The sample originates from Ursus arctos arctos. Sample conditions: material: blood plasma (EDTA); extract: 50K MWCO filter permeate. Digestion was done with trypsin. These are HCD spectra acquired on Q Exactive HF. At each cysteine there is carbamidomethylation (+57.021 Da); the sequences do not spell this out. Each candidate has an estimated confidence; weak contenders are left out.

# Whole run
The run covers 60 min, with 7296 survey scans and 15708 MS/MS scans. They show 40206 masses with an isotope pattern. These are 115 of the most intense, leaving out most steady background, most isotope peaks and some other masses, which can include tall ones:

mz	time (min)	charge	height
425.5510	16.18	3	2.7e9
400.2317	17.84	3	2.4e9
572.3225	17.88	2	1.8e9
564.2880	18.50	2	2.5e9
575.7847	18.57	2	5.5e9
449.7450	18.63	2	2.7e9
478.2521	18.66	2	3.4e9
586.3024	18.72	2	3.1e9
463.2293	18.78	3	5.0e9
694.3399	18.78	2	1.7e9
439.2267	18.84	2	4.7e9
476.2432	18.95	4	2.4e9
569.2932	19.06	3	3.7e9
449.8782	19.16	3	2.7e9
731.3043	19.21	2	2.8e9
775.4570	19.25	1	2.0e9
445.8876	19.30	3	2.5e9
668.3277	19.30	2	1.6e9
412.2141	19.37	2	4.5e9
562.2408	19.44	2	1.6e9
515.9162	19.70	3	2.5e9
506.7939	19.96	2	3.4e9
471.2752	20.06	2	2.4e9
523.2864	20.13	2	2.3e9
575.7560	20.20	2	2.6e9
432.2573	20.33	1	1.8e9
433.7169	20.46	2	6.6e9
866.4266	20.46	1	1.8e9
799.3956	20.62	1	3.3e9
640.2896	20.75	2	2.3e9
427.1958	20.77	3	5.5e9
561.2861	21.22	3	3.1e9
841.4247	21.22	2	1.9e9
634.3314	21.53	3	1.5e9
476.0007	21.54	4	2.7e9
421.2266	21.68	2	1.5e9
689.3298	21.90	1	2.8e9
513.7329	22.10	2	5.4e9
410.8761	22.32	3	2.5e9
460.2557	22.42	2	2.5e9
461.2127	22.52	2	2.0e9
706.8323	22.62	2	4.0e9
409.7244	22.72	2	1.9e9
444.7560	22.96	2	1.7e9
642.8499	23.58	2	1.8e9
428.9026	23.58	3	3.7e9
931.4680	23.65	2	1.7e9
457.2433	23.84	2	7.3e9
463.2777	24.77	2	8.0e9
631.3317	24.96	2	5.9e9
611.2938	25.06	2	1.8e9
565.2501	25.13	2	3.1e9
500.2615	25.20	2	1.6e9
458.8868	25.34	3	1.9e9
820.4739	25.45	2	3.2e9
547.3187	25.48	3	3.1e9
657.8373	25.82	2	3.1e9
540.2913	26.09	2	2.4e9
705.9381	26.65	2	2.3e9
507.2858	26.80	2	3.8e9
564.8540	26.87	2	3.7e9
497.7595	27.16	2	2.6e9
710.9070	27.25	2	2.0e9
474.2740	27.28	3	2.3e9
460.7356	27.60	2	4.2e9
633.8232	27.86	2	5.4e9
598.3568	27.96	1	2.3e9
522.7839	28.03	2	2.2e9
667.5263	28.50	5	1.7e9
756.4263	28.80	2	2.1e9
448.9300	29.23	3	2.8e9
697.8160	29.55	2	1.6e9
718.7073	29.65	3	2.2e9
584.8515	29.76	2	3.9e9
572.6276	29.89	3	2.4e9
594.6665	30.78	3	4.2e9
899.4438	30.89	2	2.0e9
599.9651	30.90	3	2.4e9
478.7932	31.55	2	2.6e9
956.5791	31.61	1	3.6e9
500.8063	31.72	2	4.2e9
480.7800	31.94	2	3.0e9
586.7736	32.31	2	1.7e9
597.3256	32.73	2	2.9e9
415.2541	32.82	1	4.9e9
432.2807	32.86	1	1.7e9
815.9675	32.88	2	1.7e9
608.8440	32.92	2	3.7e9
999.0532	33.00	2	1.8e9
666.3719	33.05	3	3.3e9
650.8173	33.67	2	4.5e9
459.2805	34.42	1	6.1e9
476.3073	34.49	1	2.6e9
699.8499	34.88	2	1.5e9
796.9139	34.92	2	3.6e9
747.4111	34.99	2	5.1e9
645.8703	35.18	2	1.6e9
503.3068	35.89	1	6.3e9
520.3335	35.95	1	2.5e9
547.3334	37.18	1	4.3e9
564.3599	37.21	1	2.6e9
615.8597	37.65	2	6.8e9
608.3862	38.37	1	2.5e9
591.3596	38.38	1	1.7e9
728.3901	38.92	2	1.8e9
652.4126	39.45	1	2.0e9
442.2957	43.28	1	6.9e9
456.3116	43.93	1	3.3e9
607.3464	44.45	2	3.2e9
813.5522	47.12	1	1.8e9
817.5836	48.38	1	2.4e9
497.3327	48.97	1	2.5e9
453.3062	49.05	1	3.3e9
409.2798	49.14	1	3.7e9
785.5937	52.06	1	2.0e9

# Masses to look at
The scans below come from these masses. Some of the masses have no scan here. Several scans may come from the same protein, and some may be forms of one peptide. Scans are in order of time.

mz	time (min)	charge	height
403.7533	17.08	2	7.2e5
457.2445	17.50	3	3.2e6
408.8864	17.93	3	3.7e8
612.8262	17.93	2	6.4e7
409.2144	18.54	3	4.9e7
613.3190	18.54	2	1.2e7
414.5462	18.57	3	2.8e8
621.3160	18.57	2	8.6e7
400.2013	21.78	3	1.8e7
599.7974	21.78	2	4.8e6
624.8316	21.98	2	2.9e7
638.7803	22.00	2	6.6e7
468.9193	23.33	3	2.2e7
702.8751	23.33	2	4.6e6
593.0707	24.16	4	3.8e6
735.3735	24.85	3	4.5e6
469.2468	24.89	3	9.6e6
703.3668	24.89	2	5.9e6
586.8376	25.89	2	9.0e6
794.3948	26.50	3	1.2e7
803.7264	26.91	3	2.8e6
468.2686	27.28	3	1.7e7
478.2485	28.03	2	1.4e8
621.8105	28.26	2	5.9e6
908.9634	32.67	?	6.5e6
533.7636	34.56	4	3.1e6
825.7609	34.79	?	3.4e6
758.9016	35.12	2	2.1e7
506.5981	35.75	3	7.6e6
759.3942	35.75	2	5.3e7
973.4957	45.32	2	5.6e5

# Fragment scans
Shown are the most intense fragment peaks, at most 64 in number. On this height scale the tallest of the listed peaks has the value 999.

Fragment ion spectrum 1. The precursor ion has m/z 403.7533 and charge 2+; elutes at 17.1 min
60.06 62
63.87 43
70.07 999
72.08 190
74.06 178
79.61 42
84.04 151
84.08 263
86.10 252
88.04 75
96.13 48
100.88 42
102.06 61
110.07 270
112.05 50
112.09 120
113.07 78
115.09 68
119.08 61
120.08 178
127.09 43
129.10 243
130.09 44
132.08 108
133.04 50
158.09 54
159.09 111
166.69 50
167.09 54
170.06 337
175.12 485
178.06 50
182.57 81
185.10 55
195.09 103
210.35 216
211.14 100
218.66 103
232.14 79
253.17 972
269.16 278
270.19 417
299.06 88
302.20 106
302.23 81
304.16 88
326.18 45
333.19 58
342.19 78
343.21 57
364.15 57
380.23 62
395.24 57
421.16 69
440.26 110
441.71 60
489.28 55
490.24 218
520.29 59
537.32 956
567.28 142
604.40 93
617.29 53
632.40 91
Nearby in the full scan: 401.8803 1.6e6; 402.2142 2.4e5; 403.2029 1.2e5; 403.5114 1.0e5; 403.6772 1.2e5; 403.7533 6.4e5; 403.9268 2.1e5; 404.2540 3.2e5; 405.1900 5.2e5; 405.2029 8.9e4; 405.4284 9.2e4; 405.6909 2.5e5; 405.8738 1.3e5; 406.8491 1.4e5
Possible sequences:
1. LRPPPAR: high
From: Insulin-like growth factor-binding protein 2 (IGFBP2, A0A8M1GP65, Ursus maritimus)
Marked peaks: [(70.07, "imm P"), (253.17, "b2-NH3"), (537.32, "y5"), (175.12, "y1"), (270.19, "b2"), (269.16, "y5²⁺"), (86.10, "imm L/I"), (112.09, "imm R-NH3"), (440.26, "y4"), (604.40, "a6"), (632.40, "b6"), (520.29, "y5-NH3"), (395.24, "precursor-NH3²⁺"), (343.21, "y3"), (158.09, "y1-NH3"), (326.18, "y3-NH3")]

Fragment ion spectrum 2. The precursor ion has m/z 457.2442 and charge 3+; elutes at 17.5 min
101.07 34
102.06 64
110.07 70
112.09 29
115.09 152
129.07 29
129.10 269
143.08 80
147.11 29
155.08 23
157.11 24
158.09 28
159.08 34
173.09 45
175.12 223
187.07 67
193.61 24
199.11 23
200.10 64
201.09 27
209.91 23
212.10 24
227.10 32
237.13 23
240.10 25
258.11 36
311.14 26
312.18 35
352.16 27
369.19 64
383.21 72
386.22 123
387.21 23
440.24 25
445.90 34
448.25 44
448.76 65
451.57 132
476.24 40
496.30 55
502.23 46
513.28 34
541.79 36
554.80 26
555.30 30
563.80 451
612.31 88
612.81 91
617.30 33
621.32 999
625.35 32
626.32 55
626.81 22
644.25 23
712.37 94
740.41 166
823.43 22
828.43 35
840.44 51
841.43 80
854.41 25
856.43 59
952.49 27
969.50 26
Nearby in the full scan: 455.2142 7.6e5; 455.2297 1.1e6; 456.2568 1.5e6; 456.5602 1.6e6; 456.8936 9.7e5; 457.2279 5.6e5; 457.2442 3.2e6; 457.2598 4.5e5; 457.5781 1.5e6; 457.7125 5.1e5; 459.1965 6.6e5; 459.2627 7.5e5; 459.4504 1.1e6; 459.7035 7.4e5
Possible sequences:
1. KDTERPSGIPNR: very high
From: Ig-like domain-containing protein (A0A452SXG8, Ursus maritimus)
Marked peaks: [(621.32, "y11²⁺"), (563.80, "y10²⁺"), (175.12, "y1"), (740.41, "y7"), (451.57, "precursor-NH3³⁺"), (386.22, "y3"), (612.81, "y11-NH3²⁺"), (612.31, "b5-H2O"), (448.76, "y8²⁺"), (369.19, "y3-NH3"), (102.06, "imm E"), (626.32, "y6-NH3"), (502.23, "DTER internal"), (173.09, "b3²⁺"), (513.28, "y9²⁺"), (625.35, "y6-H2O"), (227.10, "b2-NH3"), (555.30, "y10-H2O²⁺+i"), (112.09, "imm R-NH3"), (158.09, "y1-NH3"), (554.80, "y10-H2O²⁺"), (440.24, "y8-NH3²⁺"), (212.10, "PN internal"), (193.61, "y3²⁺"), (157.11, "y1-H2O")]

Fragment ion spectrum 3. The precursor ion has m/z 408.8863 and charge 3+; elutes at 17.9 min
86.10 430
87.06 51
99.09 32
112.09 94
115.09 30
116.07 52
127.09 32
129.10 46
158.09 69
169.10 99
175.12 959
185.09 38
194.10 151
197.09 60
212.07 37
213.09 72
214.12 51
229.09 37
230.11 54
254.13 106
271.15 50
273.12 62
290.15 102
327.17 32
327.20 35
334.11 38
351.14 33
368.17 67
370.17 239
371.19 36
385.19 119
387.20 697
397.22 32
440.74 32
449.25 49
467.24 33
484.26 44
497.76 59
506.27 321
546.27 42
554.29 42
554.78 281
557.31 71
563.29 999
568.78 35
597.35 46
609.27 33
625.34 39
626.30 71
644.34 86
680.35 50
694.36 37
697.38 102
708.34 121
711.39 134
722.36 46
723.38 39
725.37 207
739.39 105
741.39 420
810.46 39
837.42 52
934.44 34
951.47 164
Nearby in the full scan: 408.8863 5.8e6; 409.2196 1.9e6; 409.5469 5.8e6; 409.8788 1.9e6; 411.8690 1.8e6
Possible sequences:
1. VNNRPSGIPDR: very high
From: Ig-like domain-containing protein (A0A452QM74, Ursus americanus)
Marked peaks: [(563.29, "y10²⁺"), (175.12, "y1"), (387.20, "y3"), (86.10, "imm L/I"), (741.39, "y7"), (506.27, "y9²⁺"), (554.78, "y10-NH3²⁺"), (370.17, "y3-NH3"), (725.37, "b7"), (194.10, "y3²⁺"), (708.34, "b7-NH3"), (385.19, "NNR internal"), (290.15, "y2"), (697.38, "a7"), (112.09, "imm R-NH3"), (644.34, "y6"), (213.09, "PD internal"), (557.31, "y5"), (158.09, "y1-NH3"), (273.12, "y2-NH3"), (197.09, "b2-NH3"), (497.76, "y9-NH3²⁺"), (214.12, "b2"), (87.06, "imm N"), (271.15, "NR internal"), (449.25, "y8²⁺"), (484.26, "b4"), (554.29, "y10-H2O²⁺"), (723.38, "y7-H2O"), (185.09, "PS internal"), (229.09, "NN internal"), (371.19, "y7²⁺"), (467.24, "b4-NH3"), (440.74, "y8-NH3²⁺")]

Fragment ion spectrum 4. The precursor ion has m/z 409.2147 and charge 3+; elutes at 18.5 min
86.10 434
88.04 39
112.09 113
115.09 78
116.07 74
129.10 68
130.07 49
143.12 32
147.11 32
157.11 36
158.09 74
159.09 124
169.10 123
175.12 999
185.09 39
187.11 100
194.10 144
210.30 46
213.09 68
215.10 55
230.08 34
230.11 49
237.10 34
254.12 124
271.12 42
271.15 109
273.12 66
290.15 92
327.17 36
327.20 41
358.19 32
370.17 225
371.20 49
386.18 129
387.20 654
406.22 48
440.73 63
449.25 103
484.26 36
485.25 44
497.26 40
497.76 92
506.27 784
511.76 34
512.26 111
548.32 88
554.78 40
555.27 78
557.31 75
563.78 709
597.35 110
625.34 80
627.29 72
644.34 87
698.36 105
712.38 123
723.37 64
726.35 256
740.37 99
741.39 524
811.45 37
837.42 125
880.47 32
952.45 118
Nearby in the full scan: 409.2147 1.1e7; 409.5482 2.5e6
Against scan 3, this peptide measures about 0.99 Da heavier. Shared peaks include scan 3's y2, y3, y3²⁺, y5, y6, y7, y8²⁺ and y9²⁺. Moved by the same mass, divided by the ion's charge: that scan's b2 to 215.10, b4 to 485.25, b7 to 726.35, y10²⁺ to 563.78.
Possible sequences:
1. VN(+0.98)NRPSGIPDR: very high
From: Ig-like domain-containing protein (A0A452QM74, Ursus americanus)
Marked peaks: [(175.12, "y1"), (506.27, "y9²⁺"), (563.78, "y10²⁺"), (387.20, "y3"), (741.39, "y7"), (86.10, "imm L/I"), (726.35, "b7"), (370.17, "y3-NH3"), (194.10, "y3²⁺"), (386.18, "N(+0.98)NR internal"), (112.09, "imm R-NH3"), (271.15, "NR internal"), (698.36, "a7"), (449.25, "y8²⁺"), (187.11, "a2"), (497.76, "y9-NH3²⁺"), (290.15, "y2"), (644.34, "y6"), (555.27, "y10-NH3²⁺"), (557.31, "y5"), (158.09, "y1-NH3"), (213.09, "PD internal"), (273.12, "y2-NH3"), (723.37, "y7-H2O"), (440.73, "y8-NH3²⁺"), (215.10, "b2"), (485.25, "b4"), (554.78, "y10-H2O²⁺"), (497.26, "y9-H2O²⁺"), (88.04, "imm D"), (185.09, "PS internal"), (157.11, "y1-H2O"), (230.08, "N(+0.98)N internal"), (880.47, "y8-NH3")]

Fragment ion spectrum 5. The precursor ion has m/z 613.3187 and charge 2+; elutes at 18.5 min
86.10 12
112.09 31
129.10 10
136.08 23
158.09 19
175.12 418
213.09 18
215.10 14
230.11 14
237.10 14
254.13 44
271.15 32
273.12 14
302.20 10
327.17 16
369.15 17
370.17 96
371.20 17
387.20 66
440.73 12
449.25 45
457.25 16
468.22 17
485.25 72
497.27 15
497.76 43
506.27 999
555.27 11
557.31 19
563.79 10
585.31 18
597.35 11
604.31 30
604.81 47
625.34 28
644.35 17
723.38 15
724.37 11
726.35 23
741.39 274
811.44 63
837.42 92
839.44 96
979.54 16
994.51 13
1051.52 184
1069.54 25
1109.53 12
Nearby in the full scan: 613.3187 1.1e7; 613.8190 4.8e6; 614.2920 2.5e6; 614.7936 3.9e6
The same neutral mass as scan 4, at another charge and at about the same time. The peaks in common include that scan's b7, y1, y3, y5, y7, y8²⁺, y9²⁺ and y10²⁺.
Possible sequences:
1. VN(+0.98)NRPSGIPDR: very high
From: Ig-like domain-containing protein (A0A452QM74, Ursus americanus)
Marked peaks: [(506.27, "y9²⁺"), (175.12, "y1"), (741.39, "y7"), (1051.52, "b10"), (370.17, "y3-NH3"), (839.44, "b8"), (485.25, "b4"), (387.20, "y3"), (811.44, "a8"), (604.81, "precursor-NH3²⁺"), (449.25, "y8²⁺"), (497.76, "y9-NH3²⁺"), (271.15, "NR internal"), (112.09, "imm R-NH3"), (604.31, "precursor-H2O²⁺"), (726.35, "b7"), (158.09, "y1-NH3"), (557.31, "y5"), (213.09, "PD internal"), (468.22, "b4-NH3"), (371.20, "y7²⁺"), (457.25, "a4"), (723.38, "y7-H2O"), (497.27, "y9-H2O²⁺"), (273.12, "y2-NH3"), (215.10, "b2"), (994.51, "y9-NH3"), (440.73, "y8-NH3²⁺"), (86.10, "imm L/I"), (1109.53, "y10-NH3"), (724.37, "y7-NH3"), (555.27, "y10-NH3²⁺"), (563.79, "y10²⁺")]

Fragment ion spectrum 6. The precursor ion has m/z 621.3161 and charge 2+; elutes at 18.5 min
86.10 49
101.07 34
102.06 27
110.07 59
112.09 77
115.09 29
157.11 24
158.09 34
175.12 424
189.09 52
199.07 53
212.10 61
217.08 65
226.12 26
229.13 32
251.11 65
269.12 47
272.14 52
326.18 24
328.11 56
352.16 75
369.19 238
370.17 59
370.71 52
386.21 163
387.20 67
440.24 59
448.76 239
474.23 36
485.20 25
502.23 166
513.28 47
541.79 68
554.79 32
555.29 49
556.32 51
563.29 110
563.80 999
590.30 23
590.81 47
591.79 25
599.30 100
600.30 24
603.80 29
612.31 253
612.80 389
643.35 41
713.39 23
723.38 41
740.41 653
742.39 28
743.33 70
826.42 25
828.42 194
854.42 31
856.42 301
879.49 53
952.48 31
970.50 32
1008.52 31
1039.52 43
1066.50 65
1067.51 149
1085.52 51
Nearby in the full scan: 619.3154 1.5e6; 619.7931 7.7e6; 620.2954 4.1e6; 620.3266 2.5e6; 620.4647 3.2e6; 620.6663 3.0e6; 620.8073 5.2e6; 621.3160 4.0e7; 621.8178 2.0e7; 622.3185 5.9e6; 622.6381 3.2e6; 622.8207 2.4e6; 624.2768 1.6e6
Relative to scan 2, this peptide measures about 128.09 Da lighter. Recurring here: scan 2's y1, y3, y7, y8²⁺, y9²⁺ and y10²⁺.
Possible sequences:
1. DTERPSGIPNR: very high
From: Ig-like domain-containing protein (A0A452SXG8, Ursus maritimus)
Marked peaks: [(563.80, "y10²⁺"), (740.41, "y7"), (175.12, "y1"), (612.80, "precursor-NH3²⁺"), (856.42, "b8"), (612.31, "precursor-H2O²⁺"), (448.76, "y8²⁺"), (369.19, "y3-NH3"), (828.42, "a8"), (502.23, "b4"), (386.21, "y3"), (1067.51, "b10"), (112.09, "imm R-NH3"), (743.33, "b7"), (387.20, "TER internal"), (217.08, "b2"), (212.10, "PN internal"), (440.24, "y8-NH3²⁺"), (328.11, "b3-H2O"), (879.49, "y8-NH3"), (199.07, "b2-H2O"), (189.09, "a2"), (370.71, "y7²⁺"), (272.14, "y2-NH3"), (556.32, "y5"), (86.10, "imm L/I"), (555.29, "y10-NH3²⁺"), (513.28, "y9²⁺"), (1039.52, "a10"), (723.38, "y7-NH3"), (643.35, "y6"), (474.23, "a4"), (158.09, "y1-NH3"), (554.79, "y10-H2O²⁺"), (1008.52, "y9-NH3"), (102.06, "imm E"), (485.20, "b4-NH3"), (157.11, "y1-H2O")]

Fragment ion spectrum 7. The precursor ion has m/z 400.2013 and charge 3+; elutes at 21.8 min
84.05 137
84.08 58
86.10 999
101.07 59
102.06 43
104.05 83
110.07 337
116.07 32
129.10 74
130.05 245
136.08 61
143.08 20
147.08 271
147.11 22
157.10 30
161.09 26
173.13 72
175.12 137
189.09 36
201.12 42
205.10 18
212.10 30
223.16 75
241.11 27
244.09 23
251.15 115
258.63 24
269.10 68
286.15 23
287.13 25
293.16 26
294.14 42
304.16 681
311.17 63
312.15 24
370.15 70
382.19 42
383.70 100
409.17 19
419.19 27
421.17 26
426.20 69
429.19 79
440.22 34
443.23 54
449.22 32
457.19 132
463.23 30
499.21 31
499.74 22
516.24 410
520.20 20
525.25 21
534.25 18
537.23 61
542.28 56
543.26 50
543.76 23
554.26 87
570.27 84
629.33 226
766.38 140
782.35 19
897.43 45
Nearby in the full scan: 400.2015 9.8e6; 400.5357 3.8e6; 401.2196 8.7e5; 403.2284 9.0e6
Possible sequences:
1. ISTMHLPDER: very high
From: Insulin-like growth factor-binding protein 2 (IGFBP2, A0A8M1GP65, Ursus maritimus)
Marked peaks: [(86.10, "imm L/I"), (304.16, "y2"), (516.24, "y4"), (110.07, "imm H"), (629.33, "y5"), (766.38, "y6"), (175.12, "y1"), (84.05, "imm E-H2O"), (457.19, "STMH internal"), (251.15, "HL internal"), (383.70, "y6²⁺"), (570.27, "b5"), (104.05, "imm M"), (223.16, "HL-CO internal"), (173.13, "a2"), (370.15, "TMH internal"), (269.10, "MH internal"), (542.28, "a5"), (897.43, "y7"), (102.06, "imm E"), (382.19, "MHL internal"), (201.12, "b2"), (189.09, "ST internal"), (449.22, "y7²⁺"), (499.21, "y4-NH3"), (463.23, "HLPD internal"), (241.11, "MH-CO internal"), (419.19, "y3"), (161.09, "ST-CO internal"), (287.13, "y2-NH3"), (258.63, "y4²⁺"), (286.15, "y2-H2O"), (499.74, "y8²⁺"), (534.25, "y9-H2O²⁺")]

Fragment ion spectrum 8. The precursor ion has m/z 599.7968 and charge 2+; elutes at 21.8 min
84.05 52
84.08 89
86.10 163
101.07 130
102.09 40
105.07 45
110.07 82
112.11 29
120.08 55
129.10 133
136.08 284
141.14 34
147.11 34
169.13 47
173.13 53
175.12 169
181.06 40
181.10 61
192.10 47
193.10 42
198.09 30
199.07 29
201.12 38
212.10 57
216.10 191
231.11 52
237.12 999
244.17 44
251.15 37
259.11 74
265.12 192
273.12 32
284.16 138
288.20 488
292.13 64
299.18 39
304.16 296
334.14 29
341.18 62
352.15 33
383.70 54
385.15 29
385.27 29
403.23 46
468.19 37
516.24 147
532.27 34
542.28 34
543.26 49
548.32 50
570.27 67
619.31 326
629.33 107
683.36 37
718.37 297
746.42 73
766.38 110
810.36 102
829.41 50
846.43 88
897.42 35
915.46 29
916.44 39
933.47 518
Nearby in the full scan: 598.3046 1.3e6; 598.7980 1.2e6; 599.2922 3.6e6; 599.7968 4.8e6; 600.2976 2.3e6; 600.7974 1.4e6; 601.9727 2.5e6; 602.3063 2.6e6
Same neutral mass as scan 7, at another charge and at about the same time. Shared peaks include scan 7's b5, y1, y2, y4, y5, y6, y6²⁺ and y7.
Possible sequences:
1. ISTMHLPDER: very high
From: Insulin-like growth factor-binding protein 2 (IGFBP2, A0A8M1GP65, Ursus maritimus)
Marked peaks: [(304.16, "y2"), (175.12, "y1"), (86.10, "imm L/I"), (516.24, "y4"), (284.16, "b3-H2O"), (766.38, "y6"), (629.33, "y5"), (110.07, "imm H"), (570.27, "b5"), (383.70, "y6²⁺"), (173.13, "a2"), (84.05, "imm E-H2O"), (543.26, "y9²⁺"), (201.12, "b2"), (683.36, "b6"), (897.42, "y7"), (542.28, "a5")]

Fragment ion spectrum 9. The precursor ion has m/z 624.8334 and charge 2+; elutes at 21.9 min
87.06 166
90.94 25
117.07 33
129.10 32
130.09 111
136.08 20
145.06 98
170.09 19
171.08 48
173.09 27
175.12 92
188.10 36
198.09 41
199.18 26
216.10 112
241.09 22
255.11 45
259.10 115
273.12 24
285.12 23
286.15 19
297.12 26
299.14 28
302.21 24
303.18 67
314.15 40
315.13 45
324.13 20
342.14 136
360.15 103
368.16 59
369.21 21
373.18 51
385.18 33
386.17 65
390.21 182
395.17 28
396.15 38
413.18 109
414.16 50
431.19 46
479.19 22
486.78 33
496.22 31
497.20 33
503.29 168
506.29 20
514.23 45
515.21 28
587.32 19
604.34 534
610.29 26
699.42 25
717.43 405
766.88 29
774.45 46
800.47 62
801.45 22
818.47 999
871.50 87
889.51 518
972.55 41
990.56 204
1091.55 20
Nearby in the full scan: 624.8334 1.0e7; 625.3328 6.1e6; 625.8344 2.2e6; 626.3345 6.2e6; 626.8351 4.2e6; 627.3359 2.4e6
Possible sequences:
1. SGNTATLTISGAR: very high
From: Ig-like domain-containing protein (A0A452QLV6, Ursus americanus)
Marked peaks: [(818.47, "y8"), (604.34, "y6"), (889.51, "y9"), (717.43, "y7"), (990.56, "y10"), (390.21, "y4"), (503.29, "y5"), (87.06, "imm N"), (342.14, "b4-H2O"), (259.10, "b3"), (216.10, "NT internal"), (413.18, "b5-H2O"), (360.15, "b4"), (145.06, "b2"), (175.12, "y1"), (871.50, "y9-H2O"), (303.18, "y3"), (800.47, "y8-H2O"), (373.18, "y4-NH3"), (414.16, "b5-NH3"), (431.19, "b5"), (514.23, "b6-H2O"), (255.11, "GNT-H2O internal"), (198.09, "NT-H2O internal"), (972.55, "y10-H2O"), (188.10, "NT-CO internal"), (486.78, "y10-H2O²⁺"), (117.07, "a2"), (515.21, "b6-NH3"), (173.09, "TA internal"), (699.42, "y7-H2O"), (273.12, "GNT internal"), (801.45, "y8-NH3"), (241.09, "b3-H2O"), (286.15, "y3-NH3"), (587.32, "y6-NH3")]

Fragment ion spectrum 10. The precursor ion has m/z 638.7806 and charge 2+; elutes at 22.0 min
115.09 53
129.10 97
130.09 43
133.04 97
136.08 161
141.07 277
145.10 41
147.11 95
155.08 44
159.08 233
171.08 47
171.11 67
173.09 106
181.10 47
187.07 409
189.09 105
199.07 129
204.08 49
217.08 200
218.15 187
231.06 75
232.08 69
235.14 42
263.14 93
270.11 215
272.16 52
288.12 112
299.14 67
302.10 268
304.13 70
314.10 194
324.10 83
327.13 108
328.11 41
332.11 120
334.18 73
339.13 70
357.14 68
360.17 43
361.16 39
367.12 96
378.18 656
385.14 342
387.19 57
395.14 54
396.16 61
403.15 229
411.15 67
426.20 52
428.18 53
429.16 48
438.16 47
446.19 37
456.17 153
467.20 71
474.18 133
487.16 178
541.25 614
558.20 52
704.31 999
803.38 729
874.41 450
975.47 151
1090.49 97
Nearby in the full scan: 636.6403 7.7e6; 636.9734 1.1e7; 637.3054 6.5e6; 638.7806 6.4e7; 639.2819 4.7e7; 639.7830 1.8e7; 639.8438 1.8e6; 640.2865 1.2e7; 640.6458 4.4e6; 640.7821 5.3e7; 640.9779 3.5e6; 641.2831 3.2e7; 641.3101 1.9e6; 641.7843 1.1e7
Possible sequences:
1. ADDTAVYYCAK: very high
From: a variant or close relative of Ig-like domain-containing protein (A0A452Q8Q7, Ursus americanus)
Marked peaks: [(704.31, "y5"), (803.38, "y6"), (378.18, "y3"), (541.25, "y4"), (874.41, "y7"), (187.07, "b2"), (385.14, "b4-H2O"), (302.10, "b3"), (159.08, "a2"), (403.15, "b4"), (270.11, "DTA-H2O internal"), (217.08, "DT internal"), (314.10, "DDT-H2O internal"), (218.15, "y2"), (487.16, "YYC internal"), (136.08, "imm Y"), (456.17, "b5-H2O"), (975.47, "y8"), (474.18, "b5"), (199.07, "DT-H2O internal"), (332.11, "DDT internal"), (288.12, "DTA internal"), (327.13, "YY internal"), (173.09, "TA internal"), (189.09, "DT-CO internal"), (133.04, "imm C(cam)"), (129.10, "y1-H2O"), (1090.49, "y9"), (147.11, "y1"), (263.14, "VY internal"), (324.10, "YC internal"), (231.06, "DD internal"), (334.18, "AVY internal"), (232.08, "CA internal"), (299.14, "YY-CO internal"), (171.11, "AV internal"), (387.19, "DTAV internal"), (395.14, "YCA internal"), (272.16, "TAV internal"), (426.20, "VYY internal"), (558.20, "YYCA internal"), (204.08, "CA-CO internal"), (155.08, "TA-H2O internal"), (130.09, "y1-NH3"), (360.17, "y3-H2O"), (235.14, "VY-CO internal"), (145.10, "TA-CO internal"), (361.16, "y3-NH3"), (446.19, "a5")]

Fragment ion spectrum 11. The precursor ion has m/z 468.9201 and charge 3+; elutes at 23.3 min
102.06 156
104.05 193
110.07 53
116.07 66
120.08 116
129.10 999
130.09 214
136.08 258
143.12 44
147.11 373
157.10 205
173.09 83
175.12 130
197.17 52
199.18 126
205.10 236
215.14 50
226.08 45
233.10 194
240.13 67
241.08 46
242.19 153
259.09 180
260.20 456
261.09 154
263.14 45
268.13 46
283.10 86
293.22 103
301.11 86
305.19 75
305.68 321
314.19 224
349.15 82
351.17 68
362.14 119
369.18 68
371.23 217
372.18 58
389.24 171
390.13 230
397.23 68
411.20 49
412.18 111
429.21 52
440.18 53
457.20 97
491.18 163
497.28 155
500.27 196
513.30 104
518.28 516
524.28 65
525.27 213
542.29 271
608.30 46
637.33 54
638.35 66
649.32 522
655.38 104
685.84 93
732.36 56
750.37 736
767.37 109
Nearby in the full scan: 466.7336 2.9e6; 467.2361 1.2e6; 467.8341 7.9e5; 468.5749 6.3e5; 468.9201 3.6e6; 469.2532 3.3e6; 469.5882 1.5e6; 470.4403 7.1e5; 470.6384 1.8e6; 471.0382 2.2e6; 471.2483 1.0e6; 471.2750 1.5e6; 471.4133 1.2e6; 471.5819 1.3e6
Possible sequences:
1. LKENGLTMEELK: very high
From: a variant or close relative of Complement component 4 binding protein beta (C4BPB, A0A452S6F2, Ursus americanus)
Marked peaks: [(129.10, "y1-H2O"), (750.37, "y6"), (649.32, "y5"), (518.28, "y4"), (260.20, "y2"), (147.11, "y1"), (542.29, "b5"), (205.10, "TM-CO internal"), (390.13, "MEE internal"), (371.23, "b3"), (130.09, "y1-NH3"), (525.27, "b5-NH3"), (500.27, "y4-H2O"), (233.10, "TM internal"), (104.05, "imm M"), (259.09, "EE internal"), (389.24, "y3"), (491.18, "TMEE internal"), (102.06, "imm E"), (261.09, "ME internal"), (242.19, "b2"), (362.14, "TME internal"), (655.38, "b6"), (283.10, "ENG-H2O internal"), (301.11, "ENG internal"), (638.35, "b6-NH3"), (524.28, "b5-H2O"), (372.18, "EEL internal"), (732.36, "y6-H2O"), (637.33, "y11-H2O²⁺"), (429.21, "KENG internal"), (215.14, "LT internal"), (241.08, "EE-H2O internal"), (263.14, "b5-NH3²⁺")]

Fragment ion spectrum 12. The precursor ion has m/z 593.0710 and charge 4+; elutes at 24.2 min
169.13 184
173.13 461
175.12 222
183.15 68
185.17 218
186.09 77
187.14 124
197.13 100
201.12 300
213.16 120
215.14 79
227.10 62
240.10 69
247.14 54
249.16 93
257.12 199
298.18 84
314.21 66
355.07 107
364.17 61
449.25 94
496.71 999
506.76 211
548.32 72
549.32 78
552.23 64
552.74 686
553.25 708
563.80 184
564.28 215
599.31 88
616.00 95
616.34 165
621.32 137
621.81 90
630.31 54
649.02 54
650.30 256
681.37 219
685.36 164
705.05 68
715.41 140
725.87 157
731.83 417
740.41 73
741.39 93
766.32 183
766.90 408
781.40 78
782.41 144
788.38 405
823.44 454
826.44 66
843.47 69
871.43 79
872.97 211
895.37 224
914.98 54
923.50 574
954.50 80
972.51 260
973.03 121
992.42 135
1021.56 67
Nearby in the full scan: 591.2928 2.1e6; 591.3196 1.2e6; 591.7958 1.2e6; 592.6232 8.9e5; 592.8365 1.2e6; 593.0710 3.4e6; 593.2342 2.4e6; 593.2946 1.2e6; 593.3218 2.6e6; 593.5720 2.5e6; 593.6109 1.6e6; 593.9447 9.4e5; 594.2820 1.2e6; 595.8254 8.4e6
Compared with scan 2, the neutral mass is about 999.54 Da heavier. The peaks in common include scan 2's y1, y7, y10²⁺ and y11²⁺.
Possible sequences:
1. AGQAPVTVIYKDTERPSGIPNR: very high
From: Ig-like domain-containing protein (A0A452SXG8, Ursus maritimus)
Marked peaks: [(923.50, "y16²⁺"), (823.44, "y14²⁺"), (766.90, "y13²⁺"), (175.12, "y1"), (681.37, "y18³⁺"), (872.97, "y15²⁺"), (257.12, "b3"), (563.80, "y10²⁺"), (616.34, "y16³⁺+i"), (685.36, "y12²⁺"), (621.32, "y11²⁺"), (973.03, "y17²⁺"), (616.00, "y16³⁺"), (298.18, "PVT internal"), (740.41, "y7"), (240.10, "b3-NH3"), (705.05, "y19³⁺"), (1021.56, "y18²⁺"), (314.21, "TVI internal"), (914.98, "y16-NH3²⁺"), (649.02, "y17³⁺")]

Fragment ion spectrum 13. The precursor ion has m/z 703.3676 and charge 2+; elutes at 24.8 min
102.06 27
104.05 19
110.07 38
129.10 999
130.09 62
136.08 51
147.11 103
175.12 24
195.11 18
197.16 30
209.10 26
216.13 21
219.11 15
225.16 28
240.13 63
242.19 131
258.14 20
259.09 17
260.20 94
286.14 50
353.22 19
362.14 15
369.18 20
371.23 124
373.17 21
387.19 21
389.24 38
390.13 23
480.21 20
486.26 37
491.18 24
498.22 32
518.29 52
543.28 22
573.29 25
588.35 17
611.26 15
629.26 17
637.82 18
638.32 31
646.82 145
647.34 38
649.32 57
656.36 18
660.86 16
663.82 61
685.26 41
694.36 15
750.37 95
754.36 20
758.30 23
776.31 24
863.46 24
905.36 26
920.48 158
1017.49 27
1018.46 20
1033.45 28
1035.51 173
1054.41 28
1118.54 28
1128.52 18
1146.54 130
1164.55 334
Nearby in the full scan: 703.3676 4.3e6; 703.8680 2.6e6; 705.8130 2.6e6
Compared with scan 11, this peptide measures about 0.98 Da heavier. The peaks in common include scan 11's b2, b3, y1, y2, y3, y4, y5 and y6. Moved by the same mass: scan 11's b5 to 543.28, b6 to 656.36.
Possible sequences:
1. LKEN(+0.98)GLTMEELK: very high
From: a variant or close relative of Complement component 4 binding protein beta (C4BPB, A0A452S6F2, Ursus americanus)
Marked peaks: [(129.10, "y1-H2O"), (1164.55, "y10"), (1035.51, "y9"), (920.48, "y8"), (646.82, "y11²⁺"), (242.19, "b2"), (1146.54, "b10"), (371.23, "b3"), (147.11, "y1"), (750.37, "y6"), (260.20, "y2"), (240.13, "KE-H2O internal"), (130.09, "y1-NH3"), (649.32, "y5"), (518.29, "y4"), (286.14, "N(+0.98)GL internal"), (389.24, "y3"), (486.26, "b4"), (638.32, "y11-NH3²⁺"), (1118.54, "a10"), (225.16, "b2-NH3"), (1017.49, "b9"), (102.06, "imm E"), (863.46, "y7"), (491.18, "TMEE internal"), (390.13, "MEE internal"), (543.28, "b5"), (373.17, "KEN(+0.98) internal"), (387.19, "N(+0.98)GLT internal"), (258.14, "KE internal"), (353.22, "b3-H2O"), (104.05, "imm M"), (656.36, "b6"), (637.82, "y11-H2O²⁺"), (1128.52, "b10-H2O"), (259.09, "EE internal"), (362.14, "TME internal"), (694.36, "precursor-H2O²⁺")]

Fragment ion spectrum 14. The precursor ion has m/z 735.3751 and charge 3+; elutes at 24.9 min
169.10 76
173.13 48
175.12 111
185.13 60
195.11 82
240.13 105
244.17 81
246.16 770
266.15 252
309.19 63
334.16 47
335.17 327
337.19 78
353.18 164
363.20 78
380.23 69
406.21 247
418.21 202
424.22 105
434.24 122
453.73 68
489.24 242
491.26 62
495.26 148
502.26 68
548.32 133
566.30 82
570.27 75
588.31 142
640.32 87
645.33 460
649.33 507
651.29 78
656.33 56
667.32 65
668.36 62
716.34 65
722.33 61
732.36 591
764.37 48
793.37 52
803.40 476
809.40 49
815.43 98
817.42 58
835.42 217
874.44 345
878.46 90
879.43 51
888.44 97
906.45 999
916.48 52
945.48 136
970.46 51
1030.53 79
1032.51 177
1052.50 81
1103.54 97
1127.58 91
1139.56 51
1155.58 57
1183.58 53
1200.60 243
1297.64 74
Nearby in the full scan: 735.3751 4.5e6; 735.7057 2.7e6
Possible sequences:
1. LAACGPPPAAPPASAAASGVAGDAR isolated at M+1: high
From: Insulin-like growth factor-binding protein 2 (IGFBP2, A0A8M1GP65, Ursus maritimus)
Marked peaks: [(906.45, "b10"), (246.16, "y2"), (732.36, "y8"), (649.33, "y15²⁺"), (803.40, "y9"), (645.33, "y7"), (874.44, "y10"), (266.15, "PPA internal"), (1200.60, "y14"), (489.24, "y5"), (835.42, "b9"), (418.21, "y4"), (1032.51, "y12"), (353.18, "PPAS internal"), (495.26, "PPASAA internal"), (588.31, "y6"), (945.48, "y11"), (434.24, "PPPAA internal"), (175.12, "y1"), (240.13, "PAA internal"), (424.22, "PPASA internal"), (888.44, "b10-H2O"), (1103.54, "y13"), (878.46, "a10"), (640.32, "y15-H2O²⁺"), (195.11, "PP internal"), (363.20, "PPPA internal"), (337.19, "PPAA internal"), (169.10, "PA internal"), (570.27, "b6"), (1297.64, "y15"), (667.32, "b7"), (185.13, "b2"), (817.42, "y19²⁺"), (1183.58, "y14-NH3"), (764.37, "b8")]

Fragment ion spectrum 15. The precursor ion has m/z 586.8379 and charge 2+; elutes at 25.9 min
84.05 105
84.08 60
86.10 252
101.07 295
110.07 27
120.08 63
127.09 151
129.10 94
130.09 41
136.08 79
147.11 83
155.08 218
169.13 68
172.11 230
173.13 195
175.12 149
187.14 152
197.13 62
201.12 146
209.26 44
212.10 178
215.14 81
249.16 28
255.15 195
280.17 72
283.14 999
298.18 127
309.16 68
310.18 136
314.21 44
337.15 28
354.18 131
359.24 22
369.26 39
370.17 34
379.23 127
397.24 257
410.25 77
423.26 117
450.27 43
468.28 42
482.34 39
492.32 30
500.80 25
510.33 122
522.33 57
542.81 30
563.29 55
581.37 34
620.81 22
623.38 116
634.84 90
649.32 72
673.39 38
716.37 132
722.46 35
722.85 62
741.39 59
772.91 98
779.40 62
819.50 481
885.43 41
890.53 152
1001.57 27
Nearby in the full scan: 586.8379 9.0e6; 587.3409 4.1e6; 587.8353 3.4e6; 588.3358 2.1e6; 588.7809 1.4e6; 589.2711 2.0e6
Possible sequences:
1. (+26.02)-AGQAPVTVIYK: high
From: Ig-like domain-containing protein (A0A452SXG8, Ursus maritimus)
Marked peaks: [(283.14, "b3"), (819.50, "y7"), (101.07, "imm Q"), (397.24, "PVTV internal"), (86.10, "imm L/I"), (155.08, "b2"), (173.13, "VT-CO internal"), (255.15, "a3"), (890.53, "y8"), (127.09, "a2"), (201.12, "VT internal"), (310.18, "y2"), (354.18, "b4"), (298.18, "PVT internal"), (510.33, "PVTVI internal"), (423.26, "y3"), (623.38, "y5"), (84.05, "imm Q-NH3"), (129.10, "y1-H2O"), (147.11, "y1"), (136.08, "imm Y"), (410.25, "y7²⁺"), (280.17, "PVT-H2O internal"), (169.13, "PV-CO internal"), (197.13, "PV internal"), (84.08, "imm K-NH3"), (522.33, "y4"), (314.21, "TVI internal"), (130.09, "y1-NH3"), (673.39, "PVTVIY internal"), (337.15, "b4-NH3"), (1001.57, "y9-NH3"), (500.80, "y9-H2O²⁺")]

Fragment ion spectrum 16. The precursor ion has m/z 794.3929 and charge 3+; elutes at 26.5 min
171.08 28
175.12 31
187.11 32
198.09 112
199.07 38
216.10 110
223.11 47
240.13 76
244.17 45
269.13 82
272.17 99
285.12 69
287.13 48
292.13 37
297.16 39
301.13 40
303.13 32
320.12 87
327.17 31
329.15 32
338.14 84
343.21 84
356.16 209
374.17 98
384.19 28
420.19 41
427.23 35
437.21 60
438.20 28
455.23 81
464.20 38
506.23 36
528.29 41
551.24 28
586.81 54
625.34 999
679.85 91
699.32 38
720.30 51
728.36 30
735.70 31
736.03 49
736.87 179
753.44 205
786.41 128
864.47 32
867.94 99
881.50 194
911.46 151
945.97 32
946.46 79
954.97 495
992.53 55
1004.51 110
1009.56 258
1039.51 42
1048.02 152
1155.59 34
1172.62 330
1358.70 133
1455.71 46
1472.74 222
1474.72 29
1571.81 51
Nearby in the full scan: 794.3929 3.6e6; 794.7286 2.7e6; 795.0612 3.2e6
Possible sequences:
1. ASQSVSSYVNWYQQKPGQAPR: very high
From: Ig-like domain-containing protein (A0A452SNV2, Ursus americanus)
Marked peaks: [(625.34, "y6"), (954.97, "y16²⁺"), (1172.62, "y10"), (1009.56, "y9"), (1472.74, "y12"), (356.16, "b4-H2O"), (753.44, "y7"), (881.50, "y8"), (736.87, "y12²⁺"), (1048.02, "y18²⁺"), (911.46, "y15²⁺"), (1358.70, "y11"), (786.41, "y13²⁺"), (198.09, "SQ-H2O internal"), (216.10, "SQ internal"), (1004.51, "y17²⁺"), (272.17, "y2"), (867.94, "y14²⁺"), (374.17, "b4"), (679.85, "y11²⁺"), (320.12, "SSY-H2O internal"), (338.14, "SSY internal"), (343.21, "y3"), (269.13, "b3-H2O"), (455.23, "b5-H2O"), (946.46, "y16-NH3²⁺"), (285.12, "SQS-H2O internal"), (437.21, "VSSY internal"), (992.53, "y9-NH3"), (586.81, "y10²⁺"), (1571.81, "y13"), (287.13, "b3"), (1455.71, "y12-NH3"), (1039.51, "y18-NH3²⁺"), (420.19, "YQQ internal"), (528.29, "y5"), (301.13, "NW internal"), (297.16, "QAP internal"), (464.20, "NWY internal"), (292.13, "YQ internal"), (864.47, "y8-NH3"), (187.11, "SV internal"), (945.97, "y16-H2O²⁺"), (303.13, "SQS internal"), (175.12, "y1"), (728.36, "y12-NH3²⁺")]

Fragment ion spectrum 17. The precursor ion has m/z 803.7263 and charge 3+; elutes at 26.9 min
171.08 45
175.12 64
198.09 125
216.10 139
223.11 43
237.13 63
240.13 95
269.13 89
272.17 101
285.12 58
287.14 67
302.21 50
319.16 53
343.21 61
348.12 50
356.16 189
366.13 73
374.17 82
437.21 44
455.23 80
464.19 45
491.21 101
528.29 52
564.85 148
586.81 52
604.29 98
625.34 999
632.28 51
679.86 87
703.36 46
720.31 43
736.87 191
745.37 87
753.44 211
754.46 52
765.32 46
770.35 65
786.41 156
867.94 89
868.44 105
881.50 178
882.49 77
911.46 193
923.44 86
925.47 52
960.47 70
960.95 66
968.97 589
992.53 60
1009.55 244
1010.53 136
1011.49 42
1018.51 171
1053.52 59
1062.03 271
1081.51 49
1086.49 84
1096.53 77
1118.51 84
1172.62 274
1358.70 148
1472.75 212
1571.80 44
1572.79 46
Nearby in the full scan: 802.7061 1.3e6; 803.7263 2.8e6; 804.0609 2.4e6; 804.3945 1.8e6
Against scan 16, this peptide measures about 28.00 Da heavier. The peaks in common include scan 16's y11, y11²⁺, y12, y12²⁺, y13, y13²⁺, y14²⁺ and y15²⁺. Moved by the same mass, divided by the ion's charge: scan 16's y16²⁺ to 968.97, y17²⁺ to 1018.51, y18²⁺ to 1062.03.
Possible sequences:
1. ASQSVS(+27.99)SYVNWYQQKPGQAPR: moderate
2. ASQSVSS(+27.99)YVNWYQQKPGQAPR: very low
From: Ig-like domain-containing protein (A0A452SNV2, Ursus americanus)
Marked peaks for the first candidate: [(625.34, "y6"), (968.97, "y16²⁺"), (1172.62, "y10"), (1062.03, "y18²⁺"), (1009.55, "y9"), (1472.75, "y12"), (753.44, "y7"), (911.46, "y15²⁺"), (736.87, "y12²⁺"), (356.16, "b4-H2O"), (881.50, "y8"), (1018.51, "y17²⁺"), (786.41, "y13²⁺"), (1358.70, "y11"), (216.10, "SQ internal"), (198.09, "SQ-H2O internal"), (272.17, "y2"), (867.94, "y14²⁺"), (269.13, "b3-H2O"), (679.86, "y11²⁺"), (374.17, "b4"), (455.23, "b5-H2O"), (366.13, "S(+27.99)SY internal"), (960.47, "y16-NH3²⁺"), (287.14, "b3"), (960.95, "b17-H2O²⁺"), (175.12, "y1"), (343.21, "y3"), (992.53, "y9-NH3"), (1053.52, "y18-NH3²⁺"), (586.81, "y10²⁺"), (528.29, "y5"), (348.12, "S(+27.99)SY-H2O internal"), (1572.79, "y13+i"), (464.19, "NWY internal"), (1571.80, "y13")]

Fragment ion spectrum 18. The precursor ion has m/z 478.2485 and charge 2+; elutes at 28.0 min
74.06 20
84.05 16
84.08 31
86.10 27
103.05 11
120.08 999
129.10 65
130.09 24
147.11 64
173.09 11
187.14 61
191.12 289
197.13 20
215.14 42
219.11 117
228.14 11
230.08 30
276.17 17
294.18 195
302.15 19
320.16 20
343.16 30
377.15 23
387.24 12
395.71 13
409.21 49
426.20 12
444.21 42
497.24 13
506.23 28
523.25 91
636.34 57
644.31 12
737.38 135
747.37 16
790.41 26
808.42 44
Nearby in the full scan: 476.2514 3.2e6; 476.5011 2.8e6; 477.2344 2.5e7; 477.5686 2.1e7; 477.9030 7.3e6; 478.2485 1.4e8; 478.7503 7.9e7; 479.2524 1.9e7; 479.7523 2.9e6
Possible sequences:
1. FATLNDFK: very high
From: Beta-2-glycoprotein 1 (APOH, A0A452RRK4, Ursus americanus)
Marked peaks: [(120.08, "imm F"), (191.12, "a2"), (294.18, "y2"), (737.38, "y6"), (219.11, "b2"), (523.25, "y4"), (129.10, "y1-H2O"), (147.11, "y1"), (187.14, "TL-CO internal"), (636.34, "y5"), (409.21, "y3"), (808.42, "y7"), (444.21, "TLND internal"), (215.14, "TL internal"), (84.08, "imm K-NH3"), (343.16, "LND internal"), (230.08, "ND internal"), (506.23, "y4-NH3"), (86.10, "imm L/I"), (790.41, "y7-H2O"), (130.09, "y1-NH3"), (377.15, "NDF internal"), (197.13, "TL-H2O internal"), (74.06, "imm T"), (320.16, "b3"), (302.15, "b3-H2O"), (276.17, "y2-H2O"), (395.71, "y7-H2O²⁺"), (644.31, "b6-H2O"), (228.14, "LN internal"), (173.09, "AT internal")]

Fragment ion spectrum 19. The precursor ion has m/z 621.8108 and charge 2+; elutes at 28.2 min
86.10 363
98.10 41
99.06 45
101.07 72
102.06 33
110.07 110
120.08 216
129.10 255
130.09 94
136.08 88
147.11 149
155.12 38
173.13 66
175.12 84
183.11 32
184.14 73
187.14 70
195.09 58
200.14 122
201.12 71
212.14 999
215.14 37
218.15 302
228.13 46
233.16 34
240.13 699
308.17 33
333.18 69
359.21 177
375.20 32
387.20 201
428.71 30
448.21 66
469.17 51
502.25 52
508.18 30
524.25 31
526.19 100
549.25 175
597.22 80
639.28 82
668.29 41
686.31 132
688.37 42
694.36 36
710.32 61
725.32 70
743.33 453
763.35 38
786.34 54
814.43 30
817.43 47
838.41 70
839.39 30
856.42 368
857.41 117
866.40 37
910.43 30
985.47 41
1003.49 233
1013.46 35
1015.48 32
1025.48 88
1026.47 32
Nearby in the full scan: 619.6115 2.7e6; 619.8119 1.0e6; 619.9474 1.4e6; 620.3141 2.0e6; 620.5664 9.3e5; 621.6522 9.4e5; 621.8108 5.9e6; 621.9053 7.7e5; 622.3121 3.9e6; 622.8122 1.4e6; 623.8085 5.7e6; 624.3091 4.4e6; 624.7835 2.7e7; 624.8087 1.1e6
Possible sequences: no peptide assigned

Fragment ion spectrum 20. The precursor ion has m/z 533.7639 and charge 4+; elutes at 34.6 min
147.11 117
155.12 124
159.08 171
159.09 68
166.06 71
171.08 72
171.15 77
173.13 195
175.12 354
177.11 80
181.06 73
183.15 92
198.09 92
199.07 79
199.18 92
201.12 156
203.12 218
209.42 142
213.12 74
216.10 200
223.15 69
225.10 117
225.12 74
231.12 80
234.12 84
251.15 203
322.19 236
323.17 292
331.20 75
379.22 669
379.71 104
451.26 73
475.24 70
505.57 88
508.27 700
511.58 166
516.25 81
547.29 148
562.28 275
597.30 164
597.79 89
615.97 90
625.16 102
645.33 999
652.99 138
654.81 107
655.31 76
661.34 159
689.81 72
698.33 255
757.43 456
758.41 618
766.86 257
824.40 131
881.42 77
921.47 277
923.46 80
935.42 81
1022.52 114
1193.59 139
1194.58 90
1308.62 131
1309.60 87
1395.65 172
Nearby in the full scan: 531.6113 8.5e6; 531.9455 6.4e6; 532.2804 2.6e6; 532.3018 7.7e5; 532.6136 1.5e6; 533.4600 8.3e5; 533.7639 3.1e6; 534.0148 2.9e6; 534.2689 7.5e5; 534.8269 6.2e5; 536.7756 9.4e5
Possible sequences:
1. ASQSLLHSN(+0.98)GNTYLHWFR: high
2. ASQSLLHSNGN(+0.98)TYLHWFR: very low
From: Ig-like domain-containing protein (A0A452TS39, Ursus maritimus)
Marked peaks for the first candidate: [(645.33, "y4"), (508.27, "y3"), (758.41, "y5"), (175.12, "y1"), (323.17, "y4²⁺"), (921.47, "y6"), (766.86, "y12²⁺"), (698.33, "y11²⁺"), (322.19, "y2"), (251.15, "LH internal"), (216.10, "SQ internal"), (173.13, "SL-CO internal"), (1395.65, "y11"), (159.08, "b2"), (511.58, "y12³⁺"), (597.30, "y9²⁺"), (201.12, "SL internal"), (1193.59, "y9"), (1308.62, "y10"), (225.10, "HS internal"), (1022.52, "y7"), (654.81, "y10²⁺"), (379.71, "y5²⁺"), (198.09, "SQ-H2O internal"), (615.97, "y15³⁺"), (923.46, "y15²⁺"), (689.81, "y11-NH3²⁺"), (223.15, "LH-CO internal"), (159.09, "imm W")]

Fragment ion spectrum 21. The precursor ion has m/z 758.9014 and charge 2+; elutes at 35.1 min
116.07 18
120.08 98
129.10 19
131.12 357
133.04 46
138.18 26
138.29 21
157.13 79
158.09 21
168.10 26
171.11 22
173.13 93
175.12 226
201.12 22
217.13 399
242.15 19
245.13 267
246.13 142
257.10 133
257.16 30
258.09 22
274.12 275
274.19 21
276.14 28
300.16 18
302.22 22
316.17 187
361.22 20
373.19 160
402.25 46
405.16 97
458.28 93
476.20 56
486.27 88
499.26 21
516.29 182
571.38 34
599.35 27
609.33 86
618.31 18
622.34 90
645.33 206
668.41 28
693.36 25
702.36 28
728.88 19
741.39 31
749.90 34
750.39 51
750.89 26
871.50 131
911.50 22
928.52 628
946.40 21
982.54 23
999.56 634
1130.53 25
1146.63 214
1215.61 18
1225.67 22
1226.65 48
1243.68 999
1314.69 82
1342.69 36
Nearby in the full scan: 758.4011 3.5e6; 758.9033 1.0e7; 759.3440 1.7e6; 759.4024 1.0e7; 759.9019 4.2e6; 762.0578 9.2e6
Possible sequences:
1. ICPFAGILENGAVR: very high
From: Beta-2-glycoprotein 1 (APOH, A0A452RRK4, Ursus americanus)
Marked peaks: [(1243.68, "y12"), (999.56, "y10"), (928.52, "y9"), (217.13, "PF-CO internal"), (274.12, "b2"), (245.13, "PF internal"), (175.12, "y1"), (1146.63, "y11"), (645.33, "y6"), (316.17, "PFA internal"), (516.29, "y5"), (373.19, "PFAG internal"), (246.13, "a2"), (871.50, "y8"), (120.08, "imm F"), (405.16, "CPF internal"), (622.34, "y12²⁺"), (486.27, "PFAGI internal"), (1314.69, "a13"), (476.20, "CPFA internal"), (750.39, "precursor-NH3²⁺"), (1226.65, "y12-NH3"), (133.04, "imm C(cam)"), (402.25, "y4"), (1342.69, "b13"), (749.90, "precursor-H2O²⁺"), (257.16, "y2-NH3"), (702.36, "y13²⁺"), (276.14, "FAG internal"), (599.35, "PFAGIL internal"), (693.36, "y13-H2O²⁺"), (982.54, "y10-NH3"), (258.09, "CP internal"), (1225.67, "y12-H2O"), (911.50, "y9-NH3"), (171.11, "GI internal"), (274.19, "y2"), (499.26, "y5-NH3"), (158.09, "y1-NH3"), (242.15, "AGI internal")]

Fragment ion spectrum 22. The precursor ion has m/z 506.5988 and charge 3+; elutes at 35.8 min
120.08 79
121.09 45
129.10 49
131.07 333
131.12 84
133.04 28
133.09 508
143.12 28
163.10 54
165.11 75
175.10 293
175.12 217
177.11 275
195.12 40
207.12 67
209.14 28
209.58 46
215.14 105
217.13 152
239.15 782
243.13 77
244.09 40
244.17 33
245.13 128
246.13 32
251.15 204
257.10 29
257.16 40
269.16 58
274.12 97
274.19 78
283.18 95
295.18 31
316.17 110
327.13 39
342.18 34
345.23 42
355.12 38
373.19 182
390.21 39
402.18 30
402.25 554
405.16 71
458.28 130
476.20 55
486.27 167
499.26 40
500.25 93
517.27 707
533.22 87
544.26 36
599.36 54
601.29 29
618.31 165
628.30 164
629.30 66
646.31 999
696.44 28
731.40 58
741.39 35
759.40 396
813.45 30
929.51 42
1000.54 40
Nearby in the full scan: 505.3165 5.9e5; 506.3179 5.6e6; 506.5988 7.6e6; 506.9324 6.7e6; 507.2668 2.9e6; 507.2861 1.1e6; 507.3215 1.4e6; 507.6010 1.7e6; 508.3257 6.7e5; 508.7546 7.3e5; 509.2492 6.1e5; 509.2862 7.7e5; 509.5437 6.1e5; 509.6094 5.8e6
Compared with scan 21, this peptide measures about 0.99 Da heavier. Shared peaks include scan 21's b2, y1, y2 and y4. Moved by the same mass: that scan's y5 to 517.27, y9 to 929.51, y10 to 1000.54.
Possible sequences:
1. ICPFAGILEN(+0.98)GAVR: very high
From: Beta-2-glycoprotein 1 (APOH, A0A452RRK4, Ursus americanus)
Marked peaks: [(517.27, "y5"), (402.25, "y4"), (759.40, "b7"), (175.12, "y1"), (373.19, "PFAG internal"), (486.27, "PFAGI internal"), (628.30, "y6-H2O"), (217.13, "PF-CO internal"), (245.13, "PF internal"), (316.17, "PFA internal"), (215.14, "LE-CO internal"), (274.12, "b2"), (500.25, "y5-NH3"), (120.08, "imm F"), (274.19, "y2"), (243.13, "LE internal"), (405.16, "CPF internal"), (629.30, "y6-NH3"), (731.40, "a7"), (476.20, "CPFA internal"), (599.36, "PFAGIL internal"), (929.51, "y9"), (244.09, "N(+0.98)GA internal"), (1000.54, "y10"), (257.16, "y2-NH3"), (246.13, "a2"), (133.04, "imm C(cam)")]

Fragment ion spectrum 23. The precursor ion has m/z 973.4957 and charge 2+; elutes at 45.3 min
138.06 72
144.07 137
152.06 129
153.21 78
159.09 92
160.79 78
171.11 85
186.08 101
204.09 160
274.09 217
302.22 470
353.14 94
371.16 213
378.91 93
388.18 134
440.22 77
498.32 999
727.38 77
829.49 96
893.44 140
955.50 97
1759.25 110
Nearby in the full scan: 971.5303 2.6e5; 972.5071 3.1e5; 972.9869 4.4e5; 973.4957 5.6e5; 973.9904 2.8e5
Possible sequences: not identified

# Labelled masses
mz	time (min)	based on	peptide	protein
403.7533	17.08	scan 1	LRPPPAR	IGFBP2
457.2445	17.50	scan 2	KDTERPSGIPNR	Ig-like domain-containing protein (A0A452SXG8)
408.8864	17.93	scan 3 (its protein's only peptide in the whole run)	VNNRPSGIPDR	Ig-like domain-containing protein (A0A452QM74) (rests on one peptide)
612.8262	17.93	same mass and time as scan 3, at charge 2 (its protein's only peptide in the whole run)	VNNRPSGIPDR	Ig-like domain-containing protein (A0A452QM74) (rests on one peptide)
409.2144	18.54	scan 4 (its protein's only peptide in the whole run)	VN(+0.98)NRPSGIPDR	Ig-like domain-containing protein (A0A452QM74) (rests on one peptide)
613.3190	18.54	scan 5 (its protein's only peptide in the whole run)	VN(+0.98)NRPSGIPDR	Ig-like domain-containing protein (A0A452QM74) (rests on one peptide)
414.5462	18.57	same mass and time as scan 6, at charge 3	DTERPSGIPNR	Ig-like domain-containing protein (A0A452SXG8)
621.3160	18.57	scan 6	DTERPSGIPNR	Ig-like domain-containing protein (A0A452SXG8)
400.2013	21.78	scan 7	ISTMHLPDER	IGFBP2
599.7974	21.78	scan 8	ISTMHLPDER	IGFBP2
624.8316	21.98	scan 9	SGNTATLTISGAR	Ig-like domain-containing protein (A0A452QLV6)
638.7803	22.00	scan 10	ADDTAVYYCAK	a variant or close relative of Ig-like domain-containing protein (A0A452Q8Q7)
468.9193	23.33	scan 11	LKENGLTMEELK	a variant or close relative of C4BPB
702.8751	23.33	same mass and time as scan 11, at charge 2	LKENGLTMEELK	a variant or close relative of C4BPB
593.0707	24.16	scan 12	AGQAPVTVIYKDTERPSGIPNR	Ig-like domain-containing protein (A0A452SXG8)
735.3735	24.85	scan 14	LAACGPPPAAPPASAAASGVAGDAR isolated at M+1	IGFBP2
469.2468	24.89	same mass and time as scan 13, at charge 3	LKEN(+0.98)GLTMEELK	a variant or close relative of C4BPB
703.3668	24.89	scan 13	LKEN(+0.98)GLTMEELK	a variant or close relative of C4BPB
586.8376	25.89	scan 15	(+26.02)-AGQAPVTVIYK	Ig-like domain-containing protein (A0A452SXG8)
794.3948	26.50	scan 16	ASQSVSSYVNWYQQKPGQAPR	Ig-like domain-containing protein (A0A452SNV2)
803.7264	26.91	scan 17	ASQSVS(+27.99)SYVNWYQQKPGQAPR (site uncertain)	Ig-like domain-containing protein (A0A452SNV2)
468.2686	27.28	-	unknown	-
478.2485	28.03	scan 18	FATLNDFK	APOH
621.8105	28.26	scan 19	unknown	-
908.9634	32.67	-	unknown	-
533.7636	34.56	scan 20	ASQSLLHSN(+0.98)GNTYLHWFR (site uncertain)	Ig-like domain-containing protein (A0A452TS39)
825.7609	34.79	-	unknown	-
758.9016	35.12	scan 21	ICPFAGILENGAVR	APOH
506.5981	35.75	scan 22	ICPFAGILEN(+0.98)GAVR	APOH
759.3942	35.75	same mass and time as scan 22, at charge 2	ICPFAGILEN(+0.98)GAVR	APOH
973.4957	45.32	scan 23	unknown	-

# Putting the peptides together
- Scans 1, 7, 8 and 14: 3 peptides of Insulin-like growth factor-binding protein 2 (IGFBP2, A0A8M1GP65, Ursus maritimus). These scans cover residues 49-73, 219-225 and 239-248 of its 326 residues.
- Scans 2, 6, 12 and 15: 4 peptides of Ig-like domain-containing protein (A0A452SXG8, Ursus maritimus). These scans cover residues 58-79 of its 194 residues.
- Scans 18, 21 and 22: 2 peptides of Beta-2-glycoprotein 1 (APOH, A0A452RRK4, Ursus americanus). These scans cover residues 83-96 and 150-157 of its 345 residues.